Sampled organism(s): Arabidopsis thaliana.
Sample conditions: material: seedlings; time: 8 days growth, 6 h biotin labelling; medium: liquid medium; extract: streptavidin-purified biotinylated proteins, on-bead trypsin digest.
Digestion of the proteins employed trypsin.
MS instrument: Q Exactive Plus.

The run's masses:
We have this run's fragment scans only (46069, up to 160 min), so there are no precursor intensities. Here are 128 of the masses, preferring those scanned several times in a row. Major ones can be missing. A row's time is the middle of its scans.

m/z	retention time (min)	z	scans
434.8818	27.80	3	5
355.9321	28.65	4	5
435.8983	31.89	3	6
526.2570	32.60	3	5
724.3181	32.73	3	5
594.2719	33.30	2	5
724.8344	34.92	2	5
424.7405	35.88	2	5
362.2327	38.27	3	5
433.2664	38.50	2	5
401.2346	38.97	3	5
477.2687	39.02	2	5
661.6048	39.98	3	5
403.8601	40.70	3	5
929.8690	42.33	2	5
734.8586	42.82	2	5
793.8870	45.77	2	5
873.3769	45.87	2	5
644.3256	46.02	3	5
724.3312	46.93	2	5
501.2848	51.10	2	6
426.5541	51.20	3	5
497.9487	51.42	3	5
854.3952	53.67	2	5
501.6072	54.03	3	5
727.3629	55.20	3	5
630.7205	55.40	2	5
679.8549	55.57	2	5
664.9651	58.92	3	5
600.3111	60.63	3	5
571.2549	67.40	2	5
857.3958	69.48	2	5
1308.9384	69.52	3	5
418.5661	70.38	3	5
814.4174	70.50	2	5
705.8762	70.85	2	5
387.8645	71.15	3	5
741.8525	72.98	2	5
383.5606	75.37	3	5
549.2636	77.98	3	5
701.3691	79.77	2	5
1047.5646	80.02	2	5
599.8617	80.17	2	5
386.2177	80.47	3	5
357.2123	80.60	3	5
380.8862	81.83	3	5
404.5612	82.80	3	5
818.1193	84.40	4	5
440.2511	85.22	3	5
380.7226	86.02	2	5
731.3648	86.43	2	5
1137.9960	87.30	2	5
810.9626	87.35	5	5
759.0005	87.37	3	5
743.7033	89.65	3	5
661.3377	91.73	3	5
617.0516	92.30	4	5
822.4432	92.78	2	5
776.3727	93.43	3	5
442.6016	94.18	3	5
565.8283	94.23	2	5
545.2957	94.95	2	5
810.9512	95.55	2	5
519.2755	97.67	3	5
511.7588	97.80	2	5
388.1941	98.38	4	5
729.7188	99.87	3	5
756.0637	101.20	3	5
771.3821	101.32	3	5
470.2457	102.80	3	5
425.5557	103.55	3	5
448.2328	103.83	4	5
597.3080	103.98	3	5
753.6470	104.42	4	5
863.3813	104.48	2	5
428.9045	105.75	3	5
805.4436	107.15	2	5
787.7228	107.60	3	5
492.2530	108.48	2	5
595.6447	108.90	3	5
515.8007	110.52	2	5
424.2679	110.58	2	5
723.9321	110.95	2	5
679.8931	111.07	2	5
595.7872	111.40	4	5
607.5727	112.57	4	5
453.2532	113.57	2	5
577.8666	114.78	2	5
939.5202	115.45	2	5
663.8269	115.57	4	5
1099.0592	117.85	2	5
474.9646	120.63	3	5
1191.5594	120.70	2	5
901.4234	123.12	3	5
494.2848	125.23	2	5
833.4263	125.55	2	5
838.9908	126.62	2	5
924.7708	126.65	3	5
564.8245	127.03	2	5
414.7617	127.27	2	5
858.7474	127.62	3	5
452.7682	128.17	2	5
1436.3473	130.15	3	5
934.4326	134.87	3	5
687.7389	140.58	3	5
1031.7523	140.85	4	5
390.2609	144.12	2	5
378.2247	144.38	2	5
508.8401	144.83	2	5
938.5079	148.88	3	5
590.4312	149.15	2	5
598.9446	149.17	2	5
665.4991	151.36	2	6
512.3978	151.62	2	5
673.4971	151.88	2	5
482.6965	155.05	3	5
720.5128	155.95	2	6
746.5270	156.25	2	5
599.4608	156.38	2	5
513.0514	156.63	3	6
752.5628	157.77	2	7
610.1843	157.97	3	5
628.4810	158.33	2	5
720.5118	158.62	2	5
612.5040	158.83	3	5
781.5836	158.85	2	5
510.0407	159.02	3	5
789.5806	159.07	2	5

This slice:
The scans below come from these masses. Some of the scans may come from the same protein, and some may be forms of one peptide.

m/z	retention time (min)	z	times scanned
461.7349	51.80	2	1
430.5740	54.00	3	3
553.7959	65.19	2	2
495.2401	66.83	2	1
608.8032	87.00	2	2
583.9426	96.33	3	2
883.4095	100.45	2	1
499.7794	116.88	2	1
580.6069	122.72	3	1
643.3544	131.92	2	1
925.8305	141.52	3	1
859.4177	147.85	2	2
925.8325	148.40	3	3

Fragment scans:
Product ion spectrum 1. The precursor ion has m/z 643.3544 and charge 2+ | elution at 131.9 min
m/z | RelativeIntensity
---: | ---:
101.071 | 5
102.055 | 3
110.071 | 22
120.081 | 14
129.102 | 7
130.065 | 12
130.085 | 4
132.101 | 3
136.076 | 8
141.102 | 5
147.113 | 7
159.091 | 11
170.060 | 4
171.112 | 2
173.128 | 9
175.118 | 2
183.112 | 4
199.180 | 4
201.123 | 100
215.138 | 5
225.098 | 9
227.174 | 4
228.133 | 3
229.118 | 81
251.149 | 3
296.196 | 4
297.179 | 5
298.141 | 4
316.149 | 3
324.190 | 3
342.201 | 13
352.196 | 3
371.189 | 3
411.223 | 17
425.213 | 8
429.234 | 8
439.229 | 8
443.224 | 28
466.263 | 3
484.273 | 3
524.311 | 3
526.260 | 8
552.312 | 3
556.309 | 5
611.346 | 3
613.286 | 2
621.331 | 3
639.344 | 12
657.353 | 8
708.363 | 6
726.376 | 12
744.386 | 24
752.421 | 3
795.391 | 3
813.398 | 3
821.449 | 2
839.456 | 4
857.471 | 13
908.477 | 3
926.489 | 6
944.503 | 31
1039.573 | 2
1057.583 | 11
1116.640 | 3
Best candidate: DLLSLSTLHSSL [99%]
Source protein: Clustered mitochondria protein (FMT, F4J5S1)
Peak labels: [(132.10, "y1"), (443.22, "y4"), (556.31, "y5"), (657.35, "y6"), (744.39, "y7"), (857.47, "y8"), (944.50, "y9"), (1057.58, "y10"), (229.12, "b2"), (342.20, "b3"), (429.23, "b4"), (425.21, "y4-H2O"), (639.34, "y6-H2O"), (726.38, "y7-H2O"), (839.46, "y8-H2O"), (926.49, "y9-H2O"), (1039.57, "y10-H2O"), (324.19, "b3-H2O"), (411.22, "b4-H2O"), (524.31, "b5-H2O"), (201.12, "a2"), (199.18, "internal-LL-CO"), (215.14, "internal-TL"), (225.10, "internal-HS"), (227.17, "internal-LL"), (251.15, "internal-LH"), (352.20, "internal-TLH"), (439.23, "internal-STLH"), (110.07, "immonium H")]

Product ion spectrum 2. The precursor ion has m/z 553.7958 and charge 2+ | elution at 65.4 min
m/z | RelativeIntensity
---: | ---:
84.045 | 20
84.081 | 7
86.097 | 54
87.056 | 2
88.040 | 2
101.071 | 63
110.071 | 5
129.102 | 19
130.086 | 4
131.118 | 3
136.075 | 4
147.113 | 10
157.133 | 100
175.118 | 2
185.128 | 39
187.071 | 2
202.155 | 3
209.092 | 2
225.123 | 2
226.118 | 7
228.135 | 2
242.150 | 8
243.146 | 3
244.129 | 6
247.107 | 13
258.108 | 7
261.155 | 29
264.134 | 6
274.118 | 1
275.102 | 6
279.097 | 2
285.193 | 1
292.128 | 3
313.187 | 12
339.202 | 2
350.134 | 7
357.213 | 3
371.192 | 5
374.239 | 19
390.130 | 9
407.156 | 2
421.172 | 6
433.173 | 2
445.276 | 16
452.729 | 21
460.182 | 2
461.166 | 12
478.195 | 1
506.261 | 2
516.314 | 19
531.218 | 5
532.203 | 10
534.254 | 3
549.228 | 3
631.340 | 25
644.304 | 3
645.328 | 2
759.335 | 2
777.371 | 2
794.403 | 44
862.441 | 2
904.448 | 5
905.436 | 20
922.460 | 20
Best candidate: ALQYDAALNK [99%]
Source protein: Clustered mitochondria protein (FMT, F4J5S1)
Peak labels: [(147.11, "y1"), (261.16, "y2"), (374.24, "y3"), (445.28, "y4"), (516.31, "y5"), (631.34, "y6"), (794.40, "y7"), (922.46, "y8"), (185.13, "b2"), (313.19, "b3"), (129.10, "y1-H2O"), (130.09, "y1-NH3"), (243.15, "y2-H2O"), (244.13, "y2-NH3"), (357.21, "y3-NH3"), (777.37, "y7-NH3"), (904.45, "y8-H2O"), (905.44, "y8-NH3"), (452.73, "y8-H2O²⁺"), (644.30, "b6-H2O"), (157.13, "a2"), (285.19, "a3"), (187.07, "internal-DA"), (228.14, "internal-LN"), (242.15, "internal-LQ"), (258.11, "internal-DAA"), (264.13, "internal-QY-CO"), (279.10, "internal-YD"), (292.13, "internal-QY"), (350.13, "internal-YDA"), (371.19, "internal-DAAL"), (407.16, "internal-QYD"), (421.17, "internal-YDAA"), (478.20, "internal-QYDA"), (84.05, "immonium Q-NH3"), (84.08, "immonium K-NH3"), (86.10, "immonium L/I"), (87.06, "immonium N"), (88.04, "immonium D"), (101.07, "immonium Q"), (136.08, "immonium Y")]

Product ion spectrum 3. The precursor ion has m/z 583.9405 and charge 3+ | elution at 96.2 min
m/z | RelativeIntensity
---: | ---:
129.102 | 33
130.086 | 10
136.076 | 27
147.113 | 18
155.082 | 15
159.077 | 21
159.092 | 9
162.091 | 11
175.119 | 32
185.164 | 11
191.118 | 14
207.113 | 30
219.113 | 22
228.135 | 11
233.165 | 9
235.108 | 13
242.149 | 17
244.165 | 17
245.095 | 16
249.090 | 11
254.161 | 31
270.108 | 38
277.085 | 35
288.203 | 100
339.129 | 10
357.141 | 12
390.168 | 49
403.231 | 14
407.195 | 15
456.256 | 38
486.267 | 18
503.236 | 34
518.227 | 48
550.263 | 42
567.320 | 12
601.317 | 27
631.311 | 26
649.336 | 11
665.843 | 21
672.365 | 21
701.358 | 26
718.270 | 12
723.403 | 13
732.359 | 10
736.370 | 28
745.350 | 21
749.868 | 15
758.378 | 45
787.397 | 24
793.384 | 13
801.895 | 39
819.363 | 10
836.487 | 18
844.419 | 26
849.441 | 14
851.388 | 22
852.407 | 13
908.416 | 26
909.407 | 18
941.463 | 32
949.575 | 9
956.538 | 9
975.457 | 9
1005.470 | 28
Best candidate: M(ox)ELQLNPGDSVM(ox)DIR [99%]
Source protein: Clustered mitochondria protein (FMT, F4J5S1)
Peak labels: [(175.12, "y1"), (288.20, "y2"), (403.23, "y3"), (550.26, "y4"), (649.34, "y5"), (736.37, "y6"), (851.39, "y7"), (908.42, "y8"), (1005.47, "y9"), (503.24, "y9²⁺"), (801.90, "y14²⁺"), (277.09, "b2"), (390.17, "b3"), (518.23, "b4"), (631.31, "b5"), (745.35, "b6"), (486.27, "y4-CH4SO"), (672.37, "y6-CH4SO"), (787.40, "y7-CH4SO"), (844.42, "y8-CH4SO"), (941.46, "y9-CH4SO"), (793.38, "y14-NH3²⁺"), (249.09, "a2"), (155.08, "internal-PG"), (228.14, "internal-LN"), (242.15, "internal-LQ"), (270.11, "internal-PGD"), (357.14, "internal-PGDS")]

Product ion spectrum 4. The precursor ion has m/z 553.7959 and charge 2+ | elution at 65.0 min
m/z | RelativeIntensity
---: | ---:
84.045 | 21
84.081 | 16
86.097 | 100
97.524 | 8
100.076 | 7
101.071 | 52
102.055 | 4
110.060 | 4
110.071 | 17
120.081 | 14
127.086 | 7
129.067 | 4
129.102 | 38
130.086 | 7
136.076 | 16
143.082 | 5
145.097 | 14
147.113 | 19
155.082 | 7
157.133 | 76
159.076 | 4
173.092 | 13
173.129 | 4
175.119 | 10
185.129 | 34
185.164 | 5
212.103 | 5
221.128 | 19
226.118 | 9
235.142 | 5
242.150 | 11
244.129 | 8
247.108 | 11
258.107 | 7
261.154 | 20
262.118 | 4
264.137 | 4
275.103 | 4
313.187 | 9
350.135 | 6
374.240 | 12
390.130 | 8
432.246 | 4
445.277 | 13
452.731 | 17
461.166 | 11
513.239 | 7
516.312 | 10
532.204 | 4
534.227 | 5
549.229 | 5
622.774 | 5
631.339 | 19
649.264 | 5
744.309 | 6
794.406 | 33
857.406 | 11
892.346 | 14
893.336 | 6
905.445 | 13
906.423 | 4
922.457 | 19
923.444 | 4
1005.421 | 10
Same precursor as scan 2 and at about the same time. The peaks in common include that scan's y1, y2, y3, y4, y5, y6, y7 and y8.
Best candidate: ALQYDAALNK [99%]
Source protein: Clustered mitochondria protein (FMT, F4J5S1)
Peak labels: [(147.11, "y1"), (261.15, "y2"), (374.24, "y3"), (445.28, "y4"), (516.31, "y5"), (631.34, "y6"), (794.41, "y7"), (922.46, "y8"), (185.13, "b2"), (313.19, "b3"), (129.10, "y1-H2O"), (130.09, "y1-NH3"), (244.13, "y2-NH3"), (905.45, "y8-NH3"), (452.73, "y8-H2O²⁺"), (157.13, "a2"), (143.08, "internal-AA"), (242.15, "internal-LQ"), (258.11, "internal-DAA"), (350.14, "internal-YDA"), (84.05, "immonium Q-NH3"), (84.08, "immonium K-NH3"), (86.10, "immonium L/I"), (101.07, "immonium Q"), (136.08, "immonium Y")]

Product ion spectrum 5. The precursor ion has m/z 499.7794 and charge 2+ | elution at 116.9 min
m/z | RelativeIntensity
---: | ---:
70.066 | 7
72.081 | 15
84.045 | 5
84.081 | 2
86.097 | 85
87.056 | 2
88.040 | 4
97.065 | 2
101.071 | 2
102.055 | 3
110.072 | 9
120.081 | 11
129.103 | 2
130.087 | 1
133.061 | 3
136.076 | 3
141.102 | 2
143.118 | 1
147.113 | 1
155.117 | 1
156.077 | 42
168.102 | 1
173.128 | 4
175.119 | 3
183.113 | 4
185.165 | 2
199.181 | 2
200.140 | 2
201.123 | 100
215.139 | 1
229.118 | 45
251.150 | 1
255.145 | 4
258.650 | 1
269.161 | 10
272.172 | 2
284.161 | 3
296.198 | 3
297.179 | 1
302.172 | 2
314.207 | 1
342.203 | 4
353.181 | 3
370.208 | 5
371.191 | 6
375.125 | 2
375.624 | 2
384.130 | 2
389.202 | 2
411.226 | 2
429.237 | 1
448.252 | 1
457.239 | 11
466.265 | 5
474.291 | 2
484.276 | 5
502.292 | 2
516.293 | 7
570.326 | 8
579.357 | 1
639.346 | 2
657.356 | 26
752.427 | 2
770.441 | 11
Relative to scan 1, this peptide measures about 287.15 Da lighter. Shared peaks include scan 1's b2, b3 and b4. Moved by the same mass: scan 1's y4 to 156.08 (y1 here), y5 to 269.16 (y2 here), y6 to 370.21 (y3 here), y7 to 457.24 (y4 here), y8 to 570.33 (y5 here).
Best candidate: DLLSLSTLH [99%]
Source protein: Clustered mitochondria protein (FMT, F4J5S1)
Peak labels: [(156.08, "y1"), (269.16, "y2"), (370.21, "y3"), (457.24, "y4"), (570.33, "y5"), (657.36, "y6"), (770.44, "y7"), (229.12, "b2"), (342.20, "b3"), (429.24, "b4"), (251.15, "y2-H2O"), (639.35, "y6-H2O"), (752.43, "y7-H2O"), (411.23, "b4-H2O"), (88.04, "a1"), (201.12, "a2"), (314.21, "a3"), (215.14, "internal-TL"), (284.16, "internal-LST-H2O"), (302.17, "internal-LST"), (389.20, "internal-SLST"), (86.10, "immonium L/I"), (110.07, "immonium H")]

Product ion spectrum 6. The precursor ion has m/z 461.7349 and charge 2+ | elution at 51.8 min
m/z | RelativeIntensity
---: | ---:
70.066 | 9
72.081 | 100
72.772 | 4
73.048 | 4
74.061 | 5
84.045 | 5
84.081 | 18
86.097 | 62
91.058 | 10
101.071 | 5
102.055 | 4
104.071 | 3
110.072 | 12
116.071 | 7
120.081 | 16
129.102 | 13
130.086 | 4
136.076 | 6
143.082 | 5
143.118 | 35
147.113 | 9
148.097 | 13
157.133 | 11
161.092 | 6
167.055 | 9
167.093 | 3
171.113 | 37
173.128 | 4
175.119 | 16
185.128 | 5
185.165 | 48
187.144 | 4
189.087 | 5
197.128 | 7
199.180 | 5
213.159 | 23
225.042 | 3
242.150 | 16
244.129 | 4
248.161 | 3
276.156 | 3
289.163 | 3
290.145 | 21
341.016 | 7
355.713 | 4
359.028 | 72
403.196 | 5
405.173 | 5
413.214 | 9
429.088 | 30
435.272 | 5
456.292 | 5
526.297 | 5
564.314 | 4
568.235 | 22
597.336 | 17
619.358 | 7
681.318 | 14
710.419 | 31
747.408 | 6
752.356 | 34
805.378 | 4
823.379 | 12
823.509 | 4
Best candidate: VAALYDDR [99%]
Source protein: Clustered mitochondria protein (FMT, F4J5S1)
Peak labels: [(175.12, "y1"), (290.15, "y2"), (405.17, "y3"), (568.24, "y4"), (681.32, "y5"), (752.36, "y6"), (171.11, "b2"), (242.15, "b3"), (805.38, "y7-H2O"), (403.20, "y7-H2O²⁺"), (143.12, "a2"), (143.08, "internal-AA"), (157.13, "internal-AL-CO"), (185.13, "internal-AL"), (72.08, "immonium V"), (86.10, "immonium L/I"), (136.08, "immonium Y")]

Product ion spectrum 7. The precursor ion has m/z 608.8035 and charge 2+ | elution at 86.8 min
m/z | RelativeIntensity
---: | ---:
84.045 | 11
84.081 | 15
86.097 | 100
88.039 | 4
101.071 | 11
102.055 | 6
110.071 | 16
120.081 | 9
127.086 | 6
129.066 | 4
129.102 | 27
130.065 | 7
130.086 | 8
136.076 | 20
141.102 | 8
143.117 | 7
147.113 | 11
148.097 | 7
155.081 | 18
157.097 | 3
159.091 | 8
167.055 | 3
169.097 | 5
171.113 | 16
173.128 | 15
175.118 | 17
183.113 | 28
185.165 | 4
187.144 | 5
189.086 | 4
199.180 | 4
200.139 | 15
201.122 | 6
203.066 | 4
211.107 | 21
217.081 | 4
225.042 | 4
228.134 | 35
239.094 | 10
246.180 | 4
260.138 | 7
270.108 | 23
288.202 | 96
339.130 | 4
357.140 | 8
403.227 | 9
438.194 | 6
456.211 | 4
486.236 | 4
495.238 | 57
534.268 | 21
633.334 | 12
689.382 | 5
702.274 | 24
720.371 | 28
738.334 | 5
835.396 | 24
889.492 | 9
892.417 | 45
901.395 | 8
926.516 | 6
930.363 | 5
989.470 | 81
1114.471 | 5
Compared with scan 3, this peptide measures about 533.21 Da lighter. Recurring here: scan 3's y1, y2 and y3.
Best candidate: LNPGDSVMDIR [99%]
Source protein: Clustered mitochondria protein (FMT, F4J5S1)
Peak labels: [(175.12, "y1"), (288.20, "y2"), (403.23, "y3"), (534.27, "y4"), (633.33, "y5"), (720.37, "y6"), (835.40, "y7"), (892.42, "y8"), (989.47, "y9"), (495.24, "y9²⁺"), (228.13, "b2"), (438.19, "y8-NH3²⁺"), (486.24, "y9-H2O²⁺"), (211.11, "b2-NH3"), (200.14, "a2"), (127.09, "internal-PG-CO"), (155.08, "internal-PG"), (203.07, "internal-DS"), (270.11, "internal-PGD"), (357.14, "internal-PGDS"), (456.21, "internal-PGDSV"), (86.10, "immonium L/I"), (88.04, "immonium D")]

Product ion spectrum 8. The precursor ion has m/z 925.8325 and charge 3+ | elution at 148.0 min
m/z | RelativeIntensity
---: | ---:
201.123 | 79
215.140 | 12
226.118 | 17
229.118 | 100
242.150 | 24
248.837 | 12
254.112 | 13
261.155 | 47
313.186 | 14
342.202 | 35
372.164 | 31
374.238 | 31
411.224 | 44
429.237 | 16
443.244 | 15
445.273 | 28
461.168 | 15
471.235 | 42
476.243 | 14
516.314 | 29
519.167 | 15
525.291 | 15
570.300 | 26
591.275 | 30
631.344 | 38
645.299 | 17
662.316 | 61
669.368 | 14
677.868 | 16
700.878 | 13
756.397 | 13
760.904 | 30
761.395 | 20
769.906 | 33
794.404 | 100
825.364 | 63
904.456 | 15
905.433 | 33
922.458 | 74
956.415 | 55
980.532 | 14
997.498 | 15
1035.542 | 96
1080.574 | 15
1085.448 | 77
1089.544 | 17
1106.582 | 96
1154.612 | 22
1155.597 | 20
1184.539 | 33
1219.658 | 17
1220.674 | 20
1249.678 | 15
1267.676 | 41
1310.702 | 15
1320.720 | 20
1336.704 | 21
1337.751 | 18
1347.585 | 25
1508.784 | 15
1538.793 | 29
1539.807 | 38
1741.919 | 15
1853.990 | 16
Relative to scan 1, the neutral mass is about 1489.78 Da heavier. Shared peaks include scan 1's b2, b3 and b4.
Best candidate: DLLSLSTLHSSLSTTLALQYDAALNK [99%]
Source protein: Clustered mitochondria protein (FMT, F4J5S1)
Peak labels: [(261.16, "y2"), (374.24, "y3"), (445.27, "y4"), (516.31, "y5"), (631.34, "y6"), (794.40, "y7"), (922.46, "y8"), (1035.54, "y9"), (1106.58, "y10"), (1219.66, "y11"), (1320.72, "y12"), (1508.78, "y14"), (229.12, "b2"), (342.20, "b3"), (429.24, "b4"), (980.53, "b9"), (1154.61, "b11"), (1267.68, "b12"), (677.87, "b13²⁺"), (1853.99, "b18"), (904.46, "y8-H2O"), (905.43, "y8-NH3"), (1089.54, "y10-NH3"), (411.22, "b4-H2O"), (525.29, "b10-H2O²⁺"), (1249.68, "b12-H2O"), (1336.70, "b13-H2O"), (1538.79, "b15-H2O"), (769.91, "b15-H2O²⁺"), (201.12, "a2"), (215.14, "internal-TL"), (242.15, "internal-LQ"), (313.19, "internal-ALQ"), (1539.81, "b15-H2O iso1")]

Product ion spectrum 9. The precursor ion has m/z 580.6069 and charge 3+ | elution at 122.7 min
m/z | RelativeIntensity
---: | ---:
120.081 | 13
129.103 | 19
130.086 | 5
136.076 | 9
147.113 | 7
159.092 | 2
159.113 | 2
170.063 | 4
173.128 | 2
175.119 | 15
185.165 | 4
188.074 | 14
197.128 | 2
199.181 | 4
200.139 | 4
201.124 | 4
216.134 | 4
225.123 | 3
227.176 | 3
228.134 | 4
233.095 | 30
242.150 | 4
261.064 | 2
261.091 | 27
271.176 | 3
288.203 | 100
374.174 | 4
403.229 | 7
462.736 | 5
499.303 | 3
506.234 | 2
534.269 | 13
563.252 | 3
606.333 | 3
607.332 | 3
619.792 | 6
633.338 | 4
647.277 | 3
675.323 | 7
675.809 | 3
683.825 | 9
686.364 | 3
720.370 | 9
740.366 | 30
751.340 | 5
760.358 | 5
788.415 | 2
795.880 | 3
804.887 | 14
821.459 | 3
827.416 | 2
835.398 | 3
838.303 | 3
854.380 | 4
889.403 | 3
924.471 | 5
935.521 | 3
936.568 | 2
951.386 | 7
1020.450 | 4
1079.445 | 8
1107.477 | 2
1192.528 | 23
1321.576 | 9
Against scan 3, the neutral mass is about 10.00 Da lighter. Recurring here: scan 3's y1, y2 and y3.
Best candidate: MELQLNPGDSVMDIR plus a sodium ion in place of a proton (+21.982 Da), site not determined [90%]
Source protein: Clustered mitochondria protein (FMT, F4J5S1)
Peak labels: [(175.12, "y1"), (288.20, "y2"), (403.23, "y3"), (534.27, "y4"), (633.34, "y5"), (720.37, "y6"), (506.23, "y9²⁺"), (563.25, "y10²⁺"), (619.79, "y11²⁺"), (683.83, "y12²⁺"), (740.37, "y13²⁺"), (804.89, "y14²⁺"), (261.09, "b2"), (374.17, "b3"), (1020.45, "b9"), (1107.48, "b10"), (271.18, "y2-NH3"), (795.88, "y14-H2O²⁺"), (233.10, "a2"), (200.14, "internal-LN-CO"), (228.13, "internal-LN"), (242.15, "internal-LQ")]

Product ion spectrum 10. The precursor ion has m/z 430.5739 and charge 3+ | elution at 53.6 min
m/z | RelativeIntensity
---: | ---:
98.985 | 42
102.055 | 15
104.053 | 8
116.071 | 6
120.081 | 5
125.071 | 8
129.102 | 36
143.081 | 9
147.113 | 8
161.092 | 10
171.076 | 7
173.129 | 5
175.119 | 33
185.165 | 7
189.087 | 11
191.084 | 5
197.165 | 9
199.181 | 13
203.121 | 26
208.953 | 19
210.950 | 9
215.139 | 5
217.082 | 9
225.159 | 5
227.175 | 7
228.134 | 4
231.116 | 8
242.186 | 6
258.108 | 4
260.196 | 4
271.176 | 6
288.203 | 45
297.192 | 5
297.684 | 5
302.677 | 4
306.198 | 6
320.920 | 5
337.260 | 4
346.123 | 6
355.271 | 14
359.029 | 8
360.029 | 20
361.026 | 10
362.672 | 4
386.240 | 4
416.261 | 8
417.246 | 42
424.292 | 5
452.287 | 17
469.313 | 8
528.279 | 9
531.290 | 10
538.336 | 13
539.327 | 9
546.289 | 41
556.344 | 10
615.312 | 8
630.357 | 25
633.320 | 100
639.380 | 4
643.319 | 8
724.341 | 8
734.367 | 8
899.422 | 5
Best candidate: KLINSTSEEIR [99%]
Source protein: Clustered mitochondria protein (FMT, F4J5S1)
Peak labels: [(175.12, "y1"), (288.20, "y2"), (417.25, "y3"), (546.29, "y4"), (633.32, "y5"), (734.37, "y6"), (242.19, "b2"), (355.27, "b3"), (469.31, "b4"), (556.34, "b5"), (271.18, "y2-NH3"), (528.28, "y4-H2O"), (615.31, "y5-H2O"), (225.16, "b2-NH3"), (337.26, "b3-H2O"), (452.29, "b4-NH3"), (538.34, "b5-H2O"), (639.38, "b6-H2O"), (161.09, "internal-ST-CO"), (171.08, "internal-ST-H2O"), (189.09, "internal-ST"), (199.18, "internal-LI-CO"), (217.08, "internal-SE"), (227.18, "internal-LI"), (228.13, "internal-IN"), (346.12, "internal-SEE"), (102.06, "immonium E")]

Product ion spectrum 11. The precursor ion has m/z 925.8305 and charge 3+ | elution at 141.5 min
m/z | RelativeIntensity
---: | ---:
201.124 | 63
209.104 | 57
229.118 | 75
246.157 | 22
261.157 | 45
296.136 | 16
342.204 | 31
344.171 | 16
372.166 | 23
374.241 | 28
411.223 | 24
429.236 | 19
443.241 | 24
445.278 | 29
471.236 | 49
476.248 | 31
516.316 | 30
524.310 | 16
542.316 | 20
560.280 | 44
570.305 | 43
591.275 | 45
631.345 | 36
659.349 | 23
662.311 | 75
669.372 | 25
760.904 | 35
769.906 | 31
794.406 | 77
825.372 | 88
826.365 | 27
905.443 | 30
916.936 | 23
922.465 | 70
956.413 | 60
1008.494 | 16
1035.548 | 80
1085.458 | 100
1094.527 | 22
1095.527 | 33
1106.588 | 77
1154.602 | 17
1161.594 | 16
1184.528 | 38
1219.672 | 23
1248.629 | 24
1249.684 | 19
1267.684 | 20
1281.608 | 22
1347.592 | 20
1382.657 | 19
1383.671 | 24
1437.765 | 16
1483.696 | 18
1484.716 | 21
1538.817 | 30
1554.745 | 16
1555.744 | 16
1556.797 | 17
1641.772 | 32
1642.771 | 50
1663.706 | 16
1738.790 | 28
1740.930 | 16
The same precursor as scan 8, but 7 min earlier. Recurring here: that scan's y4, y5, y6, y7, y8, y9, y10 and y11.
Best candidate: DLLSLSTLHSSLSTTLALQYDAALNK [99%]
Source protein: Clustered mitochondria protein (FMT, F4J5S1)
Peak labels: [(261.16, "y2"), (374.24, "y3"), (445.28, "y4"), (516.32, "y5"), (631.35, "y6"), (794.41, "y7"), (922.47, "y8"), (1035.55, "y9"), (1106.59, "y10"), (1219.67, "y11"), (229.12, "b2"), (342.20, "b3"), (429.24, "b4"), (542.32, "b5"), (1154.60, "b11"), (1267.68, "b12"), (1740.93, "b17"), (905.44, "y8-NH3"), (411.22, "b4-H2O"), (524.31, "b5-H2O"), (1249.68, "b12-H2O"), (1437.77, "b14-H2O"), (1538.82, "b15-H2O"), (769.91, "b15-H2O²⁺"), (201.12, "a2"), (476.25, "internal-ALQY")]

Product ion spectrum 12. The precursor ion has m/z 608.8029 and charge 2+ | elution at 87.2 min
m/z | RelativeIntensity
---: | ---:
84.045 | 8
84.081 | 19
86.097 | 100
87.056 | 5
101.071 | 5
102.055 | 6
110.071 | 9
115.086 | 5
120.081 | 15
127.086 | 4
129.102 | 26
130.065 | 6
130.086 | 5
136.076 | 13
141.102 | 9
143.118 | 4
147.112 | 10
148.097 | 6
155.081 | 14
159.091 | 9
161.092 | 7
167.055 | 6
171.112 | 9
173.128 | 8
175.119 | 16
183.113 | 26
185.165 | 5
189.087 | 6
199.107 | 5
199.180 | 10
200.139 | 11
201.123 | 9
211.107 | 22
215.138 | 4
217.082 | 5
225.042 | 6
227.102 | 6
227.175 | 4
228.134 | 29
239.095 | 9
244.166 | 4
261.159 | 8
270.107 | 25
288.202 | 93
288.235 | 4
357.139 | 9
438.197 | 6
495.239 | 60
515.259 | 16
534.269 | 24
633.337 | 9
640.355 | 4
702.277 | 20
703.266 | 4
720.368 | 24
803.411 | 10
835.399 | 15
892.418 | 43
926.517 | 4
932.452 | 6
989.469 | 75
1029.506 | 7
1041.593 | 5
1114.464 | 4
Same precursor as scan 7 and at about the same time. Shared peaks include that scan's y2, y4, y5, y6, y7, y8, y9 and y9²⁺.
Best candidate: LNPGDSVMDIR [99%]
Source protein: Clustered mitochondria protein (FMT, F4J5S1)
Peak labels: [(175.12, "y1"), (288.20, "y2"), (534.27, "y4"), (633.34, "y5"), (720.37, "y6"), (835.40, "y7"), (892.42, "y8"), (989.47, "y9"), (495.24, "y9²⁺"), (228.13, "b2"), (438.20, "y8-NH3²⁺"), (211.11, "b2-NH3"), (200.14, "a2"), (127.09, "internal-PG-CO"), (155.08, "internal-PG"), (270.11, "internal-PGD"), (357.14, "internal-PGDS"), (86.10, "immonium L/I"), (87.06, "immonium N")]

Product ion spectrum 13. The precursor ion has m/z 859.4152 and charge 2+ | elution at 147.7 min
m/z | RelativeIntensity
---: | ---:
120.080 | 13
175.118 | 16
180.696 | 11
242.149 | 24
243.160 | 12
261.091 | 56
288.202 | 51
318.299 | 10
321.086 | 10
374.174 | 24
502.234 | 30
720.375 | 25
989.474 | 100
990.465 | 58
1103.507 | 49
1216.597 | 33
Relative to scan 9, this peptide measures about 21.98 Da lighter. The peaks in common include scan 9's b2, b3, y1, y2 and y6.
Best candidate: MELQLNPGDSVMDIR [99%]
Source protein: Clustered mitochondria protein (FMT, F4J5S1)
Peak labels: [(175.12, "y1"), (288.20, "y2"), (720.38, "y6"), (989.47, "y9"), (1103.51, "y10"), (1216.60, "y11"), (261.09, "b2"), (374.17, "b3"), (502.23, "b4"), (242.15, "internal-LQ")]

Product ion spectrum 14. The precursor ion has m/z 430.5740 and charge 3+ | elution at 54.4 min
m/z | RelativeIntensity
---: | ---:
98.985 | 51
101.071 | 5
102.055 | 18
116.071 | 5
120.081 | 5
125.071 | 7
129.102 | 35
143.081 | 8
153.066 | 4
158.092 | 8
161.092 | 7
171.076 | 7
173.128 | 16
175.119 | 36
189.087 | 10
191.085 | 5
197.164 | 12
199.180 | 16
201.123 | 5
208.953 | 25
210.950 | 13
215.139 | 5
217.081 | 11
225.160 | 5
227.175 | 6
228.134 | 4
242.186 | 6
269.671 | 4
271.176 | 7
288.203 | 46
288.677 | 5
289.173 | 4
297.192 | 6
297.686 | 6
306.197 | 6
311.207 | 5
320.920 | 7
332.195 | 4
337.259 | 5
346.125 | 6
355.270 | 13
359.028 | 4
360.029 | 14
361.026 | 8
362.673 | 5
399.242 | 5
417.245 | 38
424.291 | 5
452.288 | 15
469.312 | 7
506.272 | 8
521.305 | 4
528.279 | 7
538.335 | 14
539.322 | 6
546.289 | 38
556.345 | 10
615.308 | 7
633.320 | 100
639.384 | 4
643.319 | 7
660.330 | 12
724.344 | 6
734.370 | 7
The same precursor as scan 10. The peaks in common include scan 10's b4, b5, y1, y2, y3, y4, y5 and y6.
Best candidate: KLINSTSEEIR [99%]
Source protein: Clustered mitochondria protein (FMT, F4J5S1)
Peak labels: [(175.12, "y1"), (288.20, "y2"), (417.25, "y3"), (546.29, "y4"), (633.32, "y5"), (734.37, "y6"), (242.19, "b2"), (355.27, "b3"), (469.31, "b4"), (556.35, "b5"), (158.09, "y1-NH3"), (271.18, "y2-NH3"), (528.28, "y4-H2O"), (615.31, "y5-H2O"), (225.16, "b2-NH3"), (337.26, "b3-H2O"), (452.29, "b4-NH3"), (538.34, "b5-H2O"), (539.32, "b5-NH3"), (269.67, "b5-H2O²⁺"), (639.38, "b6-H2O"), (161.09, "internal-ST-CO"), (171.08, "internal-ST-H2O"), (189.09, "internal-ST"), (199.18, "internal-LI-CO"), (217.08, "internal-SE"), (227.18, "internal-LI"), (228.13, "internal-IN"), (346.13, "internal-SEE"), (102.06, "immonium E")]

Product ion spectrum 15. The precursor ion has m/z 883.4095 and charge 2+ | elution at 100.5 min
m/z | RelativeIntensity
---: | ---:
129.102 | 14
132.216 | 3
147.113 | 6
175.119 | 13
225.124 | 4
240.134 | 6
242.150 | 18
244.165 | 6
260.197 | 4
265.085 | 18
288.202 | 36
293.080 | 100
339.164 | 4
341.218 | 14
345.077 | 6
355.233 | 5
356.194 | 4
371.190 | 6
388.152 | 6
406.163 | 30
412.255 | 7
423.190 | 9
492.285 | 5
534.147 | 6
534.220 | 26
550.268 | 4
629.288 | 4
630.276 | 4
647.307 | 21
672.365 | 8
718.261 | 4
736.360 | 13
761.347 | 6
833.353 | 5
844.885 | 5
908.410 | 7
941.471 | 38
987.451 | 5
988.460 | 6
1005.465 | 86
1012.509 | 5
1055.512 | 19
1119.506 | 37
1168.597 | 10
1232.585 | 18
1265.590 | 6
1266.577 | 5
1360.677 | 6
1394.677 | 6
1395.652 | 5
Compared with scan 3, this peptide measures about 16.00 Da heavier. The peaks in common include that scan's y1, y2, y4, y6, y8 and y9. Moved by the same mass: scan 3's b3 to 406.16, b4 to 534.22, b5 to 647.31, b6 to 761.35.
Best candidate: M(diox)ELQLNPGDSVM(ox)DIR [90%]
Source protein: Clustered mitochondria protein (FMT, F4J5S1)
Peak labels: [(175.12, "y1"), (288.20, "y2"), (550.27, "y4"), (736.36, "y6"), (908.41, "y8"), (1005.47, "y9"), (1119.51, "y10"), (1232.59, "y11"), (293.08, "b2"), (406.16, "b3"), (534.22, "b4"), (647.31, "b5"), (761.35, "b6"), (672.37, "y6-CH4SO"), (941.47, "y9-CH4SO"), (987.45, "y9-H2O"), (1055.51, "y10-CH4SO"), (1168.60, "y11-CH4SO"), (388.15, "b3-H2O"), (629.29, "b5-H2O"), (630.28, "b5-NH3"), (265.09, "a2"), (242.15, "internal-LQ"), (355.23, "internal-LQL"), (356.19, "internal-QLN"), (371.19, "internal-ELQ"), (988.46, "y9-H2O iso1")]

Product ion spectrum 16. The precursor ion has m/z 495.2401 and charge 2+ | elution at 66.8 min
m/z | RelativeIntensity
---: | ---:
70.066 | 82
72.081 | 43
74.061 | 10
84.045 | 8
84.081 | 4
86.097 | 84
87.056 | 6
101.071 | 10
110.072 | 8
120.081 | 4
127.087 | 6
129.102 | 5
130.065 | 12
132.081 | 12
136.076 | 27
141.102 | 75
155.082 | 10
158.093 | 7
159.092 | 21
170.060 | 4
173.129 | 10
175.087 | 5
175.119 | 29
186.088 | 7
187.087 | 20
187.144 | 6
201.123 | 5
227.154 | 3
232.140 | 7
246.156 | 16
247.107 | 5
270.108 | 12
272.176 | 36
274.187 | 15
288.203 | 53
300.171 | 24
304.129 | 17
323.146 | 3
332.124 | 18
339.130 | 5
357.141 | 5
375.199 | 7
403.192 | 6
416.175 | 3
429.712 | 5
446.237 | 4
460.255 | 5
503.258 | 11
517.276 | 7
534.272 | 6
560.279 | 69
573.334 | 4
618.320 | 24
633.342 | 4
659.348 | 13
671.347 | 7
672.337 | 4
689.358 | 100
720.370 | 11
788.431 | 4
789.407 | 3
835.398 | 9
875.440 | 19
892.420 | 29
Compared with scan 12, this peptide measures about 227.13 Da lighter. Shared peaks include scan 12's y1, y2, y4, y5, y6, y7 and y8.
Best candidate: PGDSVMDIR [99%]
Source protein: Clustered mitochondria protein (FMT, F4J5S1)
Peak labels: [(175.12, "y1"), (288.20, "y2"), (534.27, "y4"), (633.34, "y5"), (720.37, "y6"), (835.40, "y7"), (892.42, "y8"), (155.08, "b2"), (270.11, "b3"), (357.14, "b4"), (158.09, "y1-NH3"), (339.13, "b4-H2O"), (127.09, "a2"), (70.07, "immonium P"), (72.08, "immonium V"), (86.10, "immonium L/I")]

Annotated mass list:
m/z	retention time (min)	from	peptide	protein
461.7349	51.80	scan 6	VAALYDDR	FMT
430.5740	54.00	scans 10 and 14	KLINSTSEEIR	FMT
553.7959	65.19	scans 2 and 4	ALQYDAALNK	FMT
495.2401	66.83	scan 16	PGDSVMDIR	FMT
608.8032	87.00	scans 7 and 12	LNPGDSVMDIR	FMT
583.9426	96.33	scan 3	M(ox)ELQLNPGDSVM(ox)DIR	FMT
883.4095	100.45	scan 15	M(diox)ELQLNPGDSVM(ox)DIR	FMT
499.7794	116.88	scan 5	DLLSLSTLH	FMT
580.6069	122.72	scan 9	MELQLNPGDSVMDIR and a sodium ion in place of a proton (+21.982 Da), position not fixed by the fragments	FMT
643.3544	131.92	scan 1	DLLSLSTLHSSL	FMT
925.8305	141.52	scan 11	DLLSLSTLHSSLSTTLALQYDAALNK	FMT
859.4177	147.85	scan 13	MELQLNPGDSVMDIR	FMT
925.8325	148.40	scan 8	DLLSLSTLHSSLSTTLALQYDAALNK	FMT

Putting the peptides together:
- Scans 1, 2, 3, 4, 5, 6, 7, 8, 9, 10, 11, 12, 13, 14, 15 and 16: 9 peptides of Clustered mitochondria protein (FMT, F4J5S1). These scans cover residues 120-134, 185-192, 203-228 and 258-268 of its 1407 residues.